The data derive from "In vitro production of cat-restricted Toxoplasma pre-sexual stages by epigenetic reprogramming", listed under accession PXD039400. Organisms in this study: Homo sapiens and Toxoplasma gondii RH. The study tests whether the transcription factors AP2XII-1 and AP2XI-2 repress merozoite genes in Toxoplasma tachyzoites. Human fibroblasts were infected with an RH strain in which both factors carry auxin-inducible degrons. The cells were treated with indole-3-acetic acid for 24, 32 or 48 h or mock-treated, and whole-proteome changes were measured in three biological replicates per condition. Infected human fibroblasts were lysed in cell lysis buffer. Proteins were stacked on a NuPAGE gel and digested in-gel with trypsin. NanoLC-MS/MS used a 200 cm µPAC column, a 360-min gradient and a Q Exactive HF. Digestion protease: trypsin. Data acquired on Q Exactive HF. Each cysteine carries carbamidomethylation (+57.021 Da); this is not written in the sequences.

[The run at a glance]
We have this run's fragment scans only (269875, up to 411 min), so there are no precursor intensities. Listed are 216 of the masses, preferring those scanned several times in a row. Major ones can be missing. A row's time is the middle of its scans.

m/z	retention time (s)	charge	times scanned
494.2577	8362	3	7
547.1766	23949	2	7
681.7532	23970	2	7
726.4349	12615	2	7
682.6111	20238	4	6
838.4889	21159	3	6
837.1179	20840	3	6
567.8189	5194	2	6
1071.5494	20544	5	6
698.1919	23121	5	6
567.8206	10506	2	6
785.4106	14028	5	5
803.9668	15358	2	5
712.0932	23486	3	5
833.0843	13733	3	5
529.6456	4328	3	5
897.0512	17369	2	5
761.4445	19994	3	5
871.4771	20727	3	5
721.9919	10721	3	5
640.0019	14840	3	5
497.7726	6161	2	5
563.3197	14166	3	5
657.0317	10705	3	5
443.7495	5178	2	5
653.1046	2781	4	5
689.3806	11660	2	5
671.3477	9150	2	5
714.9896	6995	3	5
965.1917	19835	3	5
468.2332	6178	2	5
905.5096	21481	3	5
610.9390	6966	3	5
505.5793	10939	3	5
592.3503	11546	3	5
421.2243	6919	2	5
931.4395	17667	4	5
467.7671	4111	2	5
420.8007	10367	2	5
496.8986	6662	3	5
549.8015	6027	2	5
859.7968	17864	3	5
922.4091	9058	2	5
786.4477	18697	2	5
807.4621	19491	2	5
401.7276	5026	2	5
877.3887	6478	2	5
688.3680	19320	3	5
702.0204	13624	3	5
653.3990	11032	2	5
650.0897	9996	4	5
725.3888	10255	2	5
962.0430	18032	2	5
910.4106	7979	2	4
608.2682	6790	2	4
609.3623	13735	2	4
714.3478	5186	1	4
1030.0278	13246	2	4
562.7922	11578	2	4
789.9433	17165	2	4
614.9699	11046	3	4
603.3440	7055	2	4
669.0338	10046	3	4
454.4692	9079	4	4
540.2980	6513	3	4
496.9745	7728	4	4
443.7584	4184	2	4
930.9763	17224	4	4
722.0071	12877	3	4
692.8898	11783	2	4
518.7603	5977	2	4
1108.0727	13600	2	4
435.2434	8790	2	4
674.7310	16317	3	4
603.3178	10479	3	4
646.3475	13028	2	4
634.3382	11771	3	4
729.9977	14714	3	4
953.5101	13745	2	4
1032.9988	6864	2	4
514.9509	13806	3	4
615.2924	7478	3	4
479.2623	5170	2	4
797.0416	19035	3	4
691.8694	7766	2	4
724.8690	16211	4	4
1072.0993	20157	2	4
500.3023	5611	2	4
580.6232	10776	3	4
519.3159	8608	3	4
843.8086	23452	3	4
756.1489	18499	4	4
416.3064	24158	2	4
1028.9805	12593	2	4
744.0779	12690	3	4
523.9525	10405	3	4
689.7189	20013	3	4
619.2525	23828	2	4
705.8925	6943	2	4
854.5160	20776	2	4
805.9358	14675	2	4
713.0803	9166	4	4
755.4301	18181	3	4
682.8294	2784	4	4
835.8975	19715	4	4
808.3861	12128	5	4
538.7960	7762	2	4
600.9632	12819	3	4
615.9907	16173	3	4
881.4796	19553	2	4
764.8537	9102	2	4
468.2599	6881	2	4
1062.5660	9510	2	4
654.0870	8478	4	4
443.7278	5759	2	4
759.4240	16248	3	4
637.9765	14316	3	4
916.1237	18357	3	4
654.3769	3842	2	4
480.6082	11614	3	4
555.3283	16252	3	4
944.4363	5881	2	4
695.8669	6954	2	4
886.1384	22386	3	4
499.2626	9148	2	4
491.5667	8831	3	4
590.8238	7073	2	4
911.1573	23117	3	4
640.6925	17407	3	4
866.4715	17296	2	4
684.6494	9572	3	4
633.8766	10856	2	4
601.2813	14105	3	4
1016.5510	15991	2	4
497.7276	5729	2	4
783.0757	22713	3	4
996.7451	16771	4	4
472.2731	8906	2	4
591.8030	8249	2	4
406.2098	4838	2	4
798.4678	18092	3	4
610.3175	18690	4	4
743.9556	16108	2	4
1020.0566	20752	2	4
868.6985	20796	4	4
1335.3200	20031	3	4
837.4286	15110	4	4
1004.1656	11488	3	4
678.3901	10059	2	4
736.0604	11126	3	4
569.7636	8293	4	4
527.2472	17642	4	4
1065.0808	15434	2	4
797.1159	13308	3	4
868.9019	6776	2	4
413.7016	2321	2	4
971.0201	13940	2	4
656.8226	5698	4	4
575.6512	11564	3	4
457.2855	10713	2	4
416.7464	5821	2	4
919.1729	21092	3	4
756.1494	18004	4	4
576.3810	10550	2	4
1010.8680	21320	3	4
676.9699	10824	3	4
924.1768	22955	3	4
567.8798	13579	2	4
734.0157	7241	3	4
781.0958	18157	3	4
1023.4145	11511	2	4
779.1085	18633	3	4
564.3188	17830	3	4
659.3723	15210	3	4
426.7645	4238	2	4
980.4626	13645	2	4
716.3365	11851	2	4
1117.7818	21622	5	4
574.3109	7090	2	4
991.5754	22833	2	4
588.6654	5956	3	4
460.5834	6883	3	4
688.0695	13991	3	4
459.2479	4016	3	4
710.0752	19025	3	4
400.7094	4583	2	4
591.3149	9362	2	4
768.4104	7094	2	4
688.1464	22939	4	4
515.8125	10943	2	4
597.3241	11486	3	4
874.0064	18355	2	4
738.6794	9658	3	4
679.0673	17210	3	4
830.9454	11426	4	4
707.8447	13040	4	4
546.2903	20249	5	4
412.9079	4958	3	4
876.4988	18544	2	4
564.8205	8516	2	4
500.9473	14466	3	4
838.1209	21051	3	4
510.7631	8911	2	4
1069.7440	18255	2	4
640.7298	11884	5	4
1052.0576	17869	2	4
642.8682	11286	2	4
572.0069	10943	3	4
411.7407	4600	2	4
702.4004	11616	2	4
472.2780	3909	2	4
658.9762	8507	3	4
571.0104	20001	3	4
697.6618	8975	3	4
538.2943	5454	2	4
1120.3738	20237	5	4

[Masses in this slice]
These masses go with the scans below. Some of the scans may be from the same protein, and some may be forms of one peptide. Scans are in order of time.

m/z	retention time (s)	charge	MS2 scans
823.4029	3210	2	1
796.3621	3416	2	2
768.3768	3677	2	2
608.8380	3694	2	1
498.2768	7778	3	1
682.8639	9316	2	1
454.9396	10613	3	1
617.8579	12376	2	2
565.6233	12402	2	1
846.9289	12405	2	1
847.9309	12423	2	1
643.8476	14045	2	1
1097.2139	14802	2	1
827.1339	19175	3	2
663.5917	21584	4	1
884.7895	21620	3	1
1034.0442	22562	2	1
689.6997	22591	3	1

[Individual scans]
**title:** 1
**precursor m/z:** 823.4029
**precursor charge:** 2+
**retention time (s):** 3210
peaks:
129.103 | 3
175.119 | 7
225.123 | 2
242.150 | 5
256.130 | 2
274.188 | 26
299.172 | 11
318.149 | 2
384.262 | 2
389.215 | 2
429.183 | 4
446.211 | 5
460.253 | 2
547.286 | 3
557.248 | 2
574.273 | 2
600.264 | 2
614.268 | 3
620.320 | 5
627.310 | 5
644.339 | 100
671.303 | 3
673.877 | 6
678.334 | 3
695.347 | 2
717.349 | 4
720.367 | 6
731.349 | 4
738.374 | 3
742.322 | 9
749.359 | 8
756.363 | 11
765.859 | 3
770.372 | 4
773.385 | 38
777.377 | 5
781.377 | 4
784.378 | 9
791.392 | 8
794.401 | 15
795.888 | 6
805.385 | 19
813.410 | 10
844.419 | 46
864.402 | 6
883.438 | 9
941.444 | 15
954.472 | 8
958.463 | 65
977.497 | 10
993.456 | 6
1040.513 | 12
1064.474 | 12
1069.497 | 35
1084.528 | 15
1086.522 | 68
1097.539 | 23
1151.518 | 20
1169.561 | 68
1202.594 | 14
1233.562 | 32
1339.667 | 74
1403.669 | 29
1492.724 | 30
Labelled peaks: 175.119 y1 | 225.123 b2-NH3 | 242.150 b2 | 256.130 internal PSA | 274.188 y2 | 299.172 b3 | 318.149 internal GLM[+15.9949] | 389.215 y3 | 446.211 internal QGLM[+15.9949] | 460.253 y4 | 547.286 y5 | 627.310 y6-NH3 | 644.339 y6 | 773.385 y7 | 844.419 y8 | 941.444 y9-NH3 | 958.463 y9 | 1069.497 y10-NH3 | 1086.522 y10 | 1169.561 y11-CH4SO | 1233.562 y11 | 1339.667 y13-CH4SO | 1403.669 y13
Top candidate: IQGLM[+15.9949]QNAEPSADVR at M+1 - 0.99

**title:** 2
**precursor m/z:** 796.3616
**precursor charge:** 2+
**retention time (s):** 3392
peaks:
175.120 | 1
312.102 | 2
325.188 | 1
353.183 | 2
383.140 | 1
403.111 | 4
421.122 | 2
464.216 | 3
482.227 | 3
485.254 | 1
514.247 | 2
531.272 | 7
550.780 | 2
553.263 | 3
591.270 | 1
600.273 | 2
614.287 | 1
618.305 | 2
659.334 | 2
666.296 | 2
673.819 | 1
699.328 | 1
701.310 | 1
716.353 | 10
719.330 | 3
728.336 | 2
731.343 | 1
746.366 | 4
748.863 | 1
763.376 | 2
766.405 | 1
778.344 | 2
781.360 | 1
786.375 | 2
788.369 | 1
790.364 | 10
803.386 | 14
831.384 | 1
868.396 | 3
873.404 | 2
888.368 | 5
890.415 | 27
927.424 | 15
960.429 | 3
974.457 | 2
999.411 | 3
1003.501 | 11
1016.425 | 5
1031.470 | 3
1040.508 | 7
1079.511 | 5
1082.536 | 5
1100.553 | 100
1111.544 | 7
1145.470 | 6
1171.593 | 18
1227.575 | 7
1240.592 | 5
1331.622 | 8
Labelled peaks: 175.120 y1 | 325.188 internal QPV | 403.111 b3-H2O | 421.122 b3 | 514.247 y4-NH3 | 531.272 y4 | 550.780 y10^2 | 659.334 y5 | 746.366 y6 | 803.386 y7 | 890.415 y8 | 1003.501 y9 | 1082.536 y10-H2O | 1100.553 y10 | 1171.593 y11 | 1331.622 y12
Top candidate: EMCAPLSGSQPVCR - 0.90

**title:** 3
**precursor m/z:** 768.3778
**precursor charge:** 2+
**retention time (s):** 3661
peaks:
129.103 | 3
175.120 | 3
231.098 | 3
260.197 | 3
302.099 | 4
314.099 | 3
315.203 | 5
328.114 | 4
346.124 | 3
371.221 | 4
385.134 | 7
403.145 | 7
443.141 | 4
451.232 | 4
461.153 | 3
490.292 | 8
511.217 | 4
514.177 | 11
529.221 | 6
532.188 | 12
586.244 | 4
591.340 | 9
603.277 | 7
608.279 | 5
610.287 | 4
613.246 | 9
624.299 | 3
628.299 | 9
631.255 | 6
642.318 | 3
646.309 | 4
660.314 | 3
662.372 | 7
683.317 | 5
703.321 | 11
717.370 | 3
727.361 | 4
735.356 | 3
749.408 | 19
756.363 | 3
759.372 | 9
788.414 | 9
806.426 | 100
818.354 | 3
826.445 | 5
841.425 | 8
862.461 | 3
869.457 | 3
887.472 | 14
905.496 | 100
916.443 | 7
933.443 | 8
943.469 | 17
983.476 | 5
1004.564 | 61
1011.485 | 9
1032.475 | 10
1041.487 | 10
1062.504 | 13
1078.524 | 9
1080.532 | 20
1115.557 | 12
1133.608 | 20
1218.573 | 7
Labelled peaks: 129.103 y1-H2O | 231.098 internal TE | 260.197 y2 | 302.099 b3 | 328.114 internal DTE-H2O | 346.124 internal DTE | 385.134 b4-H2O | 403.145 b4 | 461.153 internal DDTE | 490.292 y4 | 514.177 b5-H2O | 532.188 b5 | 591.340 y5 | 613.246 b6-H2O | 631.255 b6 | 662.372 y6 | 749.408 y7 | 759.372 precursor-H2O^2 | 788.414 y8-H2O | 806.426 y8 | 905.496 y9 | 1004.564 y10 | 1133.608 y11
Top candidate: ADDTEVVGSATTELK - 0.99

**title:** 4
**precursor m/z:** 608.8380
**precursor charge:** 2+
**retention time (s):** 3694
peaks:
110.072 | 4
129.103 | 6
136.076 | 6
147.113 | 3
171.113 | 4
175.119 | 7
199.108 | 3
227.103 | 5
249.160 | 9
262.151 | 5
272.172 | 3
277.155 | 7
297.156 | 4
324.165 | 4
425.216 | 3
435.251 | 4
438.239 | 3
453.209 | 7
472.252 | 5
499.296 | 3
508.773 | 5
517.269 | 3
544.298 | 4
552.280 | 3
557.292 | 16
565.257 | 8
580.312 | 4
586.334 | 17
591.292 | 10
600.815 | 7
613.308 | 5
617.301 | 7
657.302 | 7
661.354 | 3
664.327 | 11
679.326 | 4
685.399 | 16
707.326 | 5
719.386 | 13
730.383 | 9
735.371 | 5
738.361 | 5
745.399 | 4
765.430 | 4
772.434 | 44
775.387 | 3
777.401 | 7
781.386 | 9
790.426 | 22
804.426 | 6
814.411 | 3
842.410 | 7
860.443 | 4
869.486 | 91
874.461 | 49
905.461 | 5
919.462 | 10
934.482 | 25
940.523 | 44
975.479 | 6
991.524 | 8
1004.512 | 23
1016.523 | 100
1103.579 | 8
Labelled peaks: 136.076 Y immonium | 175.119 y1 | 249.160 a2 | 272.172 y2 | 277.155 b2 | 435.251 y8^2 | 499.296 y4 | 586.334 y5 | 685.399 y6 | 772.434 y7 | 869.486 y8 | 940.523 y9 | 1103.579 y10
Top candidate: IYAPSVSVQPR - 0.99

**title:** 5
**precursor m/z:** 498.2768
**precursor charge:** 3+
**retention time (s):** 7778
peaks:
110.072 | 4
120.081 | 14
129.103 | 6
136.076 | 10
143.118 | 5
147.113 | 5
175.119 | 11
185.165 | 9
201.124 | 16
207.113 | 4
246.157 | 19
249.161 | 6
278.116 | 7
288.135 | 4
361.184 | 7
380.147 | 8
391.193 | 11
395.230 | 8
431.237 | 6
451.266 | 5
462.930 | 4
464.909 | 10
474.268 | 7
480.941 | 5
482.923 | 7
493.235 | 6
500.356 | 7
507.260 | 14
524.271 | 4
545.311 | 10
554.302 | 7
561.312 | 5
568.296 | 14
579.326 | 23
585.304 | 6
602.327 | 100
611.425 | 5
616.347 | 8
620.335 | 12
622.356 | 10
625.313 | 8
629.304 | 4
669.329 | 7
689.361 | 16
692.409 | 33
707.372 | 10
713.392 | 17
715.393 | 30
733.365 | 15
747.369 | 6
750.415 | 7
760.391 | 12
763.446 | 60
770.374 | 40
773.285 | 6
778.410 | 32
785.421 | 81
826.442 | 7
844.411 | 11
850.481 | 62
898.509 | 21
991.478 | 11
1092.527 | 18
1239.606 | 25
Labelled peaks: 136.076 Y immonium | 175.119 y1 | 246.157 y2 | 361.184 y3 | 474.268 y4 | 507.260 b5 | 545.311 y5 | 585.304 y6-NH3 | 602.327 y6 | 689.361 b7-H2O | 707.372 b7 | 750.415 a8 | 778.410 b8
Top candidate: KYSGALSALGALDAR - 0.99

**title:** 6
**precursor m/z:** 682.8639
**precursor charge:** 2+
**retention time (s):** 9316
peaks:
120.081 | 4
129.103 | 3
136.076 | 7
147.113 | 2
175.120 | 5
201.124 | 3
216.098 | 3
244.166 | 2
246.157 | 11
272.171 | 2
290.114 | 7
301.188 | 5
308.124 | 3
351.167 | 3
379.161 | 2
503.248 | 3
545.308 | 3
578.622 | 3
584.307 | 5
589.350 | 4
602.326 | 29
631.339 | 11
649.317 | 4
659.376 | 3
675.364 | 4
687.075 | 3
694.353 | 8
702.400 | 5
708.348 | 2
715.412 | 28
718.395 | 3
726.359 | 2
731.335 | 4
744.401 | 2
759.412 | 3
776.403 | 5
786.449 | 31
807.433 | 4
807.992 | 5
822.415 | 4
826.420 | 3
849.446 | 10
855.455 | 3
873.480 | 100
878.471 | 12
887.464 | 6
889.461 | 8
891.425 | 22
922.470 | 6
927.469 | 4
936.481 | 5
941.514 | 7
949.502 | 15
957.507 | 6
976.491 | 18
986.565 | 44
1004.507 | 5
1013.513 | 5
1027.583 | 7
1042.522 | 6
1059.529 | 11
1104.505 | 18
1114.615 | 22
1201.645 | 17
Relative to scan 5, this peptide measures about 128.10 Da lighter. Recurring here: scan 5's y1, y2, y5 and y6. Shifted by that mass: that scan's b5 to 379.161 (b4 here).
Labelled peaks: 136.076 Y immonium | 175.120 y1 | 201.124 internal LS | 216.098 internal SGA | 246.157 y2 | 290.114 b3-H2O | 308.124 b3 | 351.167 a4 | 379.161 b4 | 545.308 y5 | 602.326 y6 | 715.412 y7 | 786.449 y8 | 873.480 y9 | 986.565 y10 | 1114.615 y12 | 1201.645 y13
Top candidate: YSGALSALGALDAR - 0.99

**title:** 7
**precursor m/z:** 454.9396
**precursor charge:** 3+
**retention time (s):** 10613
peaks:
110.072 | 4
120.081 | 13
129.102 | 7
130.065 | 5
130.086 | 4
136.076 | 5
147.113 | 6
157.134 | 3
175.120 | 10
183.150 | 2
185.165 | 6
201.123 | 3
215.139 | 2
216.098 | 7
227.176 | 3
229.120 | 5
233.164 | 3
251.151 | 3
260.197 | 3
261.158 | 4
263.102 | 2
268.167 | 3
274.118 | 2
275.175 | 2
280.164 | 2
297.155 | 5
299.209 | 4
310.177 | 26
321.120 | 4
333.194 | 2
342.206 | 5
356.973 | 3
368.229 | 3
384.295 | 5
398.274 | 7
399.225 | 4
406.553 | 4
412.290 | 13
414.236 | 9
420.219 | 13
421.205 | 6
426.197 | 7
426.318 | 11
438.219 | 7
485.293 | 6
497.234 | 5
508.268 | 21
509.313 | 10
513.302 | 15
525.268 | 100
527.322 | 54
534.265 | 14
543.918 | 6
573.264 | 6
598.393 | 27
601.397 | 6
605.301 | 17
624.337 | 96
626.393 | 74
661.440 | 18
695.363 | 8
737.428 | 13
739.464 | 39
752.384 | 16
Labelled peaks: 129.102 y1-H2O | 130.086 y1-NH3 | 136.076 Y immonium | 147.113 y1 | 201.123 internal ID-CO | 216.098 internal SQ | 227.176 internal II | 229.120 internal ID | 299.209 b3 | 310.177 y2 | 342.206 internal IID | 384.295 a4 | 399.225 internal GIID | 412.290 b4 | 421.205 y3-NH3 | 509.313 b5-H2O | 525.268 y4 | 527.322 b5 | 598.393 a6 | 624.337 y5 | 626.393 b6 | 737.428 y6 | 739.464 b7
Top candidate: KGIIDVLVSQYK - 0.99

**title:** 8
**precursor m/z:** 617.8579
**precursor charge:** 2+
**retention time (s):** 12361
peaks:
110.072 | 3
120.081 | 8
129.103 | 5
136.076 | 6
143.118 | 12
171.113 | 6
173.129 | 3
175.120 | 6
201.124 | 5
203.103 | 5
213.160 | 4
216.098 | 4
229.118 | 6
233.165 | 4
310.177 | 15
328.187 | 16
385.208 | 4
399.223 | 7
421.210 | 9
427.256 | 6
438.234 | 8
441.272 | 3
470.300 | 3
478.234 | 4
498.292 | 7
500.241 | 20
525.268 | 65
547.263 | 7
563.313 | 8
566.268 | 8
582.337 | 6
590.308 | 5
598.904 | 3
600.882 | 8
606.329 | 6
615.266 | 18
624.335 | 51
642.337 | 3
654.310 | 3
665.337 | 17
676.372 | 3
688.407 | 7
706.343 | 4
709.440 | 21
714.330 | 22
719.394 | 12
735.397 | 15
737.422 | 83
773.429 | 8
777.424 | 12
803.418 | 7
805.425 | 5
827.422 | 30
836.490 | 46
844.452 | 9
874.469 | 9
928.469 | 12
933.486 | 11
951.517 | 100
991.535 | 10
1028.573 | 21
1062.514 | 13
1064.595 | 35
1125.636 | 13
Against scan 7, this peptide measures about 128.10 Da lighter. Recurring here: that scan's y2, y4, y5 and y6. Moved by the same mass: that scan's b3 to 171.113 (b2 here), b5 to 399.223 (b4 here), b6 to 498.292 (b5 here).
Labelled peaks: 129.103 y1-H2O | 136.076 Y immonium | 143.118 a2 | 171.113 b2 | 201.124 internal ID-CO | 213.160 internal VL | 216.098 internal SQ | 229.118 internal ID | 310.177 y2 | 328.187 internal IDV | 399.223 b4 | 421.210 y3-NH3 | 427.256 internal DVLV | 438.234 y3 | 441.272 internal IIDV | 470.300 a5 | 478.234 internal VSQY | 498.292 b5 | 525.268 y4 | 606.329 y5-H2O | 624.335 y5 | 737.422 y6 | 836.490 y7 | 951.517 y8 | 1064.595 y9
Top candidate: GIIDVLVSQYK - 0.99

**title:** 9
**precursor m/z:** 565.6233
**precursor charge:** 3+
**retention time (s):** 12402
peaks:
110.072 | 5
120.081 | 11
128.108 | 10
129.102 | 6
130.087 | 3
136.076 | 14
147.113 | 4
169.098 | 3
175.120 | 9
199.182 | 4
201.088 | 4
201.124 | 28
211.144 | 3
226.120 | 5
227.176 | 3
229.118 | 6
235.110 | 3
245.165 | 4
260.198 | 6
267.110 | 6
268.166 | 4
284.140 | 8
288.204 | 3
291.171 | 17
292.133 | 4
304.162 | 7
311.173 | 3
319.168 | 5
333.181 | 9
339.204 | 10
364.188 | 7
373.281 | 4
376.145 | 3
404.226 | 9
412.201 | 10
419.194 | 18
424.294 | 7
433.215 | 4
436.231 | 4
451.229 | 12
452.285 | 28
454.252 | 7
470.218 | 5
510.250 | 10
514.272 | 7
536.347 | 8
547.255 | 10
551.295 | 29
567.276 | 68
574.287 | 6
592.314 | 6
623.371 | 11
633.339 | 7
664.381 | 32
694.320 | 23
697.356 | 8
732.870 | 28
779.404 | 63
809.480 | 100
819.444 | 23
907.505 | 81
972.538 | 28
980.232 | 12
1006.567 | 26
Labelled peaks: 120.081 F immonium | 175.120 y1 | 201.124 a2 | 229.118 b2 | 404.226 y4 | 454.252 y8^2 | 551.295 y5 | 664.381 y6 | 697.356 y12^2 | 732.870 y13^2 | 779.404 y7 | 907.505 y8 | 1006.567 y9
Top candidate: DLAEEEVKDLFASAR at M+2 - 0.99

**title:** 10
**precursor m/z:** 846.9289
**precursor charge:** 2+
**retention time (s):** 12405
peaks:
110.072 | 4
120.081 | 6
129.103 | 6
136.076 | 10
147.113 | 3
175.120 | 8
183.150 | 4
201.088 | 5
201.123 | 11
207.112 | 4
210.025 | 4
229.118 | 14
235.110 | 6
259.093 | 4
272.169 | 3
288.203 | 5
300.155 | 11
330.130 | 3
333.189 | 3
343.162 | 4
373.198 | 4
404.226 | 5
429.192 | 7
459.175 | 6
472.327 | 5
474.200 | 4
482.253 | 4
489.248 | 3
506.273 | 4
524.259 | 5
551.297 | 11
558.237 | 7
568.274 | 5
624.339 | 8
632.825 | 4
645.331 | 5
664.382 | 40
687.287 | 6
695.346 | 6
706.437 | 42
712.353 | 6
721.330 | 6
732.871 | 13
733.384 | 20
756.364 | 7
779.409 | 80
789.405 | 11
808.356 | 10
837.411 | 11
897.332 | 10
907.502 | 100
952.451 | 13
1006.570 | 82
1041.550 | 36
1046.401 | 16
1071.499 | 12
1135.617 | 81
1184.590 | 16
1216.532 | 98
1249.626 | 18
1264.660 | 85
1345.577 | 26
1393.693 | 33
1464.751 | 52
Labelled peaks: 120.081 F immonium | 175.120 y1 | 201.088 internal AE | 201.123 a2 | 229.118 b2 | 259.093 internal EE | 300.155 b3 | 330.130 internal AEE | 333.189 y3 | 404.226 y4 | 429.192 b4 | 459.175 internal AEEE | 551.297 y5 | 558.237 b5 | 632.825 y11^2 | 664.382 y6 | 687.287 b6 | 732.871 y13^2 | 779.409 y7 | 789.405 y14^2 | 907.502 y8 | 1006.570 y9 | 1135.617 y10 | 1264.660 y11 | 1393.693 y12 | 1464.751 y13
Top candidate: DLAEEEVKDLFASAR - 0.99

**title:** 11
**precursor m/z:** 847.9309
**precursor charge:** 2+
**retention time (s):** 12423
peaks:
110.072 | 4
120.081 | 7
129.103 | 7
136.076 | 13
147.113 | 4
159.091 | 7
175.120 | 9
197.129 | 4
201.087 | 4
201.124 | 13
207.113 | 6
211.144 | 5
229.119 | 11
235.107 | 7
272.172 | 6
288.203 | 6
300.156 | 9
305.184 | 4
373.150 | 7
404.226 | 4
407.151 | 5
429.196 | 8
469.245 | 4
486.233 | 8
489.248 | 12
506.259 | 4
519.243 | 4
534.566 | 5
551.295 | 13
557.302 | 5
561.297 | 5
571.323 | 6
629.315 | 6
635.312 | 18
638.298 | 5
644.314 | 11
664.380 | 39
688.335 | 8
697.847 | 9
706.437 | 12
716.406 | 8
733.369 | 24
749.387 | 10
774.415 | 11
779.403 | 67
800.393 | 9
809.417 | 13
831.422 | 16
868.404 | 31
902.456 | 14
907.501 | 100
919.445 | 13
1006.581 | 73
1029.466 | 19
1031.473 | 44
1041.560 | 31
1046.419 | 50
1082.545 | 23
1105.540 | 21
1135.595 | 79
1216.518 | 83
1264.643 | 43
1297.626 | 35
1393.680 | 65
Labelled peaks: 120.081 F immonium | 175.120 y1 | 201.087 internal AE | 201.124 a2 | 229.119 b2 | 300.156 b3 | 404.226 y4 | 429.196 b4 | 551.295 y5 | 664.380 y6 | 688.335 y12-H2O^2 | 779.403 y7 | 907.501 y8 | 1006.581 y9 | 1029.466 b9 | 1135.595 y10 | 1264.643 y11 | 1393.680 y12
Top candidate: DLAEEEVKDLFASAR at M+2 - 0.99

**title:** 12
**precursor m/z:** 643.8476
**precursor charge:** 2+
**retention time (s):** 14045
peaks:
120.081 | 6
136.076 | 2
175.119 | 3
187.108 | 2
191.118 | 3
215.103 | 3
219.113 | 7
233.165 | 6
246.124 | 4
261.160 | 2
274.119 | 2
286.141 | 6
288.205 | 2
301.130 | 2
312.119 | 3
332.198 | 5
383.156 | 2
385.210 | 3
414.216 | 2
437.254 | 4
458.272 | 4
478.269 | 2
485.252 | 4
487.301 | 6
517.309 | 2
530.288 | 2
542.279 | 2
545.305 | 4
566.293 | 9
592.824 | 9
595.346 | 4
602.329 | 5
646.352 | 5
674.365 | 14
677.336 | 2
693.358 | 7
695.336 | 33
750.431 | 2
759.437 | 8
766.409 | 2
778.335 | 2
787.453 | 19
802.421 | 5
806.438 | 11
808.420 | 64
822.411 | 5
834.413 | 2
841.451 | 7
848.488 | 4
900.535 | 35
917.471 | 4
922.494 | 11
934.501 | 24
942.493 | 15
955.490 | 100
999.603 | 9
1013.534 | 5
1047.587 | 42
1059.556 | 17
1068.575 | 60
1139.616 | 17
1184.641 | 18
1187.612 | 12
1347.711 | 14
Labelled peaks: 120.081 F immonium | 136.076 Y immonium | 175.119 y1 | 191.118 a2 | 219.113 b2 | 233.165 internal LF-CO | 261.160 internal LF | 332.198 b3 | 437.254 y3 | 566.293 y4 | 695.336 y5 | 808.420 y6 | 955.490 y7 | 1068.575 y8 | 1139.616 y9
Top candidate: FALFLEEVYR - 0.99
Probably co-isolated: EAEAAIYHLQLFEELR [z=3] - 288.205 y2 | 693.358 y5 | 806.438 y6 | 934.501 y7 | 1047.587 y8 | 1184.641 y9 | 1347.711 y10

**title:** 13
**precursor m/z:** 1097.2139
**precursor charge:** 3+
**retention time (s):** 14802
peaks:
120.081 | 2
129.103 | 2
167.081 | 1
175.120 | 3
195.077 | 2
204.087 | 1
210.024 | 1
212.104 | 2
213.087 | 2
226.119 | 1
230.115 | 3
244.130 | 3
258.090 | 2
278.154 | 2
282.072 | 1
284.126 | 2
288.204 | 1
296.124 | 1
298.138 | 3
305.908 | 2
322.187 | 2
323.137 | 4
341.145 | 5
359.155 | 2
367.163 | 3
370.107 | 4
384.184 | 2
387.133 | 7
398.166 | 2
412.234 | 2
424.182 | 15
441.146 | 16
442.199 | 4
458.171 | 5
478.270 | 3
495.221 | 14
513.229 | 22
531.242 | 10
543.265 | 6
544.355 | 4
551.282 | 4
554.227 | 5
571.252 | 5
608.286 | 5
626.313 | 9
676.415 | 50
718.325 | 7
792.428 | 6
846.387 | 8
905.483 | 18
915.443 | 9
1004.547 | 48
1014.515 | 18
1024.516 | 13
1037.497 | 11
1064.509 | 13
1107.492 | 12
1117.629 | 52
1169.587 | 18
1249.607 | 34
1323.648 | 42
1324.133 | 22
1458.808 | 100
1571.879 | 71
Labelled peaks: 120.081 F immonium | 175.120 y1 | 212.104 internal TQ-H2O | 213.087 b2-H2O | 230.115 internal TQ | 322.187 y2 | 341.145 b3-H2O | 359.155 b3 | 442.199 b4-H2O | 513.229 b5-H2O | 531.242 b5 | 626.313 b6-H2O | 676.415 y6 | 905.483 y8 | 1004.547 y9 | 1117.629 y10 | 1169.587 y24^2 | 1249.607 b25^2 | 1458.808 y14 | 1571.879 y15
Top candidate: ETQTAIFCSAGNGGDAHLGANVIVNDGALIFR at M+1 - 0.90

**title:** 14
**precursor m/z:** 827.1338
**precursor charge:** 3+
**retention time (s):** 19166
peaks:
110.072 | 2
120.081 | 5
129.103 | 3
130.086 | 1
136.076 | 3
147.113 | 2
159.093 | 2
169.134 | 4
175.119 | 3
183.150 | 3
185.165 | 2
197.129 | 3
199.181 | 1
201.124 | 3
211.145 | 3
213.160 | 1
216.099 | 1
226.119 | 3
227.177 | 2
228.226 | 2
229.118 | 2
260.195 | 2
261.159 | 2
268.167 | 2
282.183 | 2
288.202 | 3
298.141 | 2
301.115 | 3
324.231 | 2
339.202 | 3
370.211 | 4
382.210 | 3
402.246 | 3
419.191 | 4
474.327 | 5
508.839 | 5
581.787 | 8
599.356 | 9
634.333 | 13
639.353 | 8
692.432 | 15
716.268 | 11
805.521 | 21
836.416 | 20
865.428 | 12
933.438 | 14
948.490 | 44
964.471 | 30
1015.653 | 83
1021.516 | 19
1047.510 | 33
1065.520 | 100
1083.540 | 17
Labelled peaks: 110.072 H immonium | 120.081 F immonium | 129.103 y1-H2O | 130.086 y1-NH3 | 147.113 y1 | 169.134 internal PV-CO | 183.150 internal PL-CO | 185.165 a2 | 197.129 internal PV | 199.181 internal LL-CO | 201.124 internal LS | 211.145 internal PL | 213.160 b2 | 227.177 internal LL | 260.195 y2 | 268.167 internal PVA | 282.183 b3-H2O | 382.210 internal PVAN | 474.327 y4 | 581.787 b11-H2O^2 | 692.432 y6 | 805.521 y7 | 964.471 b9-H2O | 1015.653 y9 | 1065.520 b10-H2O | 1083.540 b10
Top candidate: VLSLHEDSTTPVANPLLAFTLIK - 0.90

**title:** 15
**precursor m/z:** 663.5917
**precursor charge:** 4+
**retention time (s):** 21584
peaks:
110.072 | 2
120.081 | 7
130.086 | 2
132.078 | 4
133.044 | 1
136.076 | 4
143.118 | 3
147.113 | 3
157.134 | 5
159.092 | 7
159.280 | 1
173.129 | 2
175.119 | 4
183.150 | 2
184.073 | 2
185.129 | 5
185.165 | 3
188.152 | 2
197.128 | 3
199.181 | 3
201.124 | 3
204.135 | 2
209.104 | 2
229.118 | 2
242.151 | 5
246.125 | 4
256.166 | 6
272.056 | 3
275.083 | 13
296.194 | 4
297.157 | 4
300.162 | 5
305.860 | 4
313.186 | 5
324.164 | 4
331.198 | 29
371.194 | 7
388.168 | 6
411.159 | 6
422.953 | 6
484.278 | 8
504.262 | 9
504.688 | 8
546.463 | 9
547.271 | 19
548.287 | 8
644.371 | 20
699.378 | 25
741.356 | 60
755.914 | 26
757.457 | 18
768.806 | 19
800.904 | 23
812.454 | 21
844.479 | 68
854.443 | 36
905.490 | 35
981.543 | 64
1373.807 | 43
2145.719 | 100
Labelled peaks: 110.072 H immonium | 120.081 F immonium | 130.086 y1-NH3 | 133.044 C(cam) immonium | 147.113 y1 | 159.092 W immonium | 242.151 internal AAV | 256.166 internal LAA | 275.083 b2 | 313.186 y3-H2O | 331.198 y3 | 388.168 b3 | 547.271 y5 | 741.356 y7 | 854.443 y8
Top candidate: NCLAAVVFSHVLAQTWLGHTDPSK - 0.90

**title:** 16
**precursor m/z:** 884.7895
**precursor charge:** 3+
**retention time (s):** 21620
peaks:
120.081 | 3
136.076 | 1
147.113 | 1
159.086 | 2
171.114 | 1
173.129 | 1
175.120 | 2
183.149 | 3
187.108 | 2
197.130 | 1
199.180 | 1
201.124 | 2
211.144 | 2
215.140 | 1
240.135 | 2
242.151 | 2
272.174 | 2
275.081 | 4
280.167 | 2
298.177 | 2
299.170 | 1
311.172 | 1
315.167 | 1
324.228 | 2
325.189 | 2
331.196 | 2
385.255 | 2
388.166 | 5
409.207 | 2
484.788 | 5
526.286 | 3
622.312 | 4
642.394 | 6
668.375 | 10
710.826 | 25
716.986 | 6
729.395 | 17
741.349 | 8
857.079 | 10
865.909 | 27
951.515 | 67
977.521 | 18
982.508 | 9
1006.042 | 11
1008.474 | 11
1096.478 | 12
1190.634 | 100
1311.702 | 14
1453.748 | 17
Labelled peaks: 120.081 F immonium | 147.113 y1 | 275.081 b2 | 331.196 y3 | 388.166 b3 | 741.349 y7 | 1311.702 b12 | 1453.748 y13
Top candidate: NCLAAVVFSHVLAQTWLGHTDPSK at M+1 - 0.70

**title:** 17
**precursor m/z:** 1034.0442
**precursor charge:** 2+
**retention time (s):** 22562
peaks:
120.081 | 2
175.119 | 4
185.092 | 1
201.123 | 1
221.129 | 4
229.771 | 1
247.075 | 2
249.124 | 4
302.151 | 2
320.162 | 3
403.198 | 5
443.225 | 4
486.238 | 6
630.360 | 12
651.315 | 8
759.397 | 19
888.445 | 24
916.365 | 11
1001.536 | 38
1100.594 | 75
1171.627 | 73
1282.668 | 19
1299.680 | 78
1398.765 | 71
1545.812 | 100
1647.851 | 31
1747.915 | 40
Labelled peaks: 120.081 F immonium | 175.119 y1 | 221.129 a2 | 249.124 b2 | 302.151 b3-H2O | 320.162 b3 | 403.198 b4-H2O | 630.360 y6 | 651.315 b6-H2O | 759.397 y7 | 888.445 y8 | 1001.536 y9 | 1100.594 y10 | 1171.627 y11 | 1282.668 y12-NH3 | 1299.680 y12 | 1398.765 y13 | 1545.812 y14 | 1647.851 b16-NH3 | 1747.915 y16
Top candidate: TFATTFVQAVLEEGGLLDR - 0.99

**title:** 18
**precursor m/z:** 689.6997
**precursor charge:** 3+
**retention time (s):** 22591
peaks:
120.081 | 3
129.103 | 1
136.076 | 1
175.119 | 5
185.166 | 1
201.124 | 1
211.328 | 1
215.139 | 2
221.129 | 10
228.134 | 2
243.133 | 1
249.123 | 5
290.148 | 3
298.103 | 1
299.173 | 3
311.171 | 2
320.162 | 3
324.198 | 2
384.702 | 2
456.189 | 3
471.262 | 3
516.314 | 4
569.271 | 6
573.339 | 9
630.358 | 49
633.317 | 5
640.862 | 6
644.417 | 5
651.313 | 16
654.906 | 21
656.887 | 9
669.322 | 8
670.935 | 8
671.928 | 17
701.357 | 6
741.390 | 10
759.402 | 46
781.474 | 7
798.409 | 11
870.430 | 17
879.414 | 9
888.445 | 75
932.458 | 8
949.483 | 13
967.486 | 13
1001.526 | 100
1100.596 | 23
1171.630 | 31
Same neutral mass as scan 17, at another charge and at about the same time. The peaks in common include that scan's b3, y1, y6, y7, y8, y9, y10 and y11.
Labelled peaks: 120.081 F immonium | 175.119 y1 | 215.139 internal LE-CO | 221.129 a2 | 228.134 internal VQ | 243.133 internal LE | 249.123 b2 | 290.148 y2 | 299.173 internal VQA | 320.162 b3 | 516.314 y4 | 573.339 y5 | 630.358 y6 | 651.313 b6-H2O | 669.322 b6 | 741.390 y7-H2O | 759.402 y7 | 870.430 y8-H2O | 879.414 b8-NH3 | 888.445 y8 | 949.483 b9-H2O | 967.486 b9 | 1001.526 y9 | 1100.596 y10 | 1171.630 y11
Top candidate: TFATTFVQAVLEEGGLLDR - 0.99

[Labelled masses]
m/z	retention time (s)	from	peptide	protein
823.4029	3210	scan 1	IQGLM[+15.9949]QNAEPSADVR at M+1	Uncharacterized protein (V5B7N3)
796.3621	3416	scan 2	EMCAPLSGSQPVCR	Uncharacterized protein (V5B7N3)
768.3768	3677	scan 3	ADDTEVVGSATTELK	Uncharacterized protein (V5B7N3)
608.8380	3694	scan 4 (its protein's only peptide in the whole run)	IYAPSVSVQPR	THH1/TOM1/TOM3 domain-containing protein (A0A7J6KFC3) (rests on one peptide)
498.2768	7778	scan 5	KYSGALSALGALDAR	Uncharacterized protein (V5B7N3)
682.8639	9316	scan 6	YSGALSALGALDAR	Uncharacterized protein (V5B7N3)
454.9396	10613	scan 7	KGIIDVLVSQYK	Uncharacterized protein (V5B7N3)
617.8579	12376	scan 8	GIIDVLVSQYK	Uncharacterized protein (V5B7N3)
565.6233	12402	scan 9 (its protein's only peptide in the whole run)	DLAEEEVKDLFASAR at M+2	Bis(5'-adenosyl)-triphosphatase, putative (B9QIC9) (rests on one peptide)
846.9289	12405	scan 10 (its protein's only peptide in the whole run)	DLAEEEVKDLFASAR	Bis(5'-adenosyl)-triphosphatase, putative (B9QIC9) (rests on one peptide)
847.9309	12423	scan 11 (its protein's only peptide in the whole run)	DLAEEEVKDLFASAR at M+2	Bis(5'-adenosyl)-triphosphatase, putative (B9QIC9) (rests on one peptide)
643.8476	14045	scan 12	FALFLEEVYR	Uncharacterized protein (V5B7N3)
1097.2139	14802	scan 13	ETQTAIFCSAGNGGDAHLGANVIVNDGALIFR at M+1	Uncharacterized protein (V5B7N3)
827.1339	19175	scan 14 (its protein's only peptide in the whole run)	VLSLHEDSTTPVANPLLAFTLIK	P4HA3 (rests on one peptide)
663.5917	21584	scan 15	NCLAAVVFSHVLAQTWLGHTDPSK	Uncharacterized protein (V5B7N3)
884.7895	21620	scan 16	NCLAAVVFSHVLAQTWLGHTDPSK at M+1 (uncertain)	Uncharacterized protein (V5B7N3), if the peptide is right
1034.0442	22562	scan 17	TFATTFVQAVLEEGGLLDR	Uncharacterized protein (V5B7N3)
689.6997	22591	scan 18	TFATTFVQAVLEEGGLLDR	Uncharacterized protein (V5B7N3)

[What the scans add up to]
- Scans 1, 2, 3, 5, 6, 7, 8, 12, 13, 15, 17 and 18: 11 peptides of Uncharacterized protein (BN1205_103660, V5B7N3, Toxoplasma gondii). These scans cover residues 122-135, 140-154, 172-195, 206-217, 268-299, 319-337, 353-367, 644-658 and 790-799 of its 943 residues. Scan 16 may belong here too.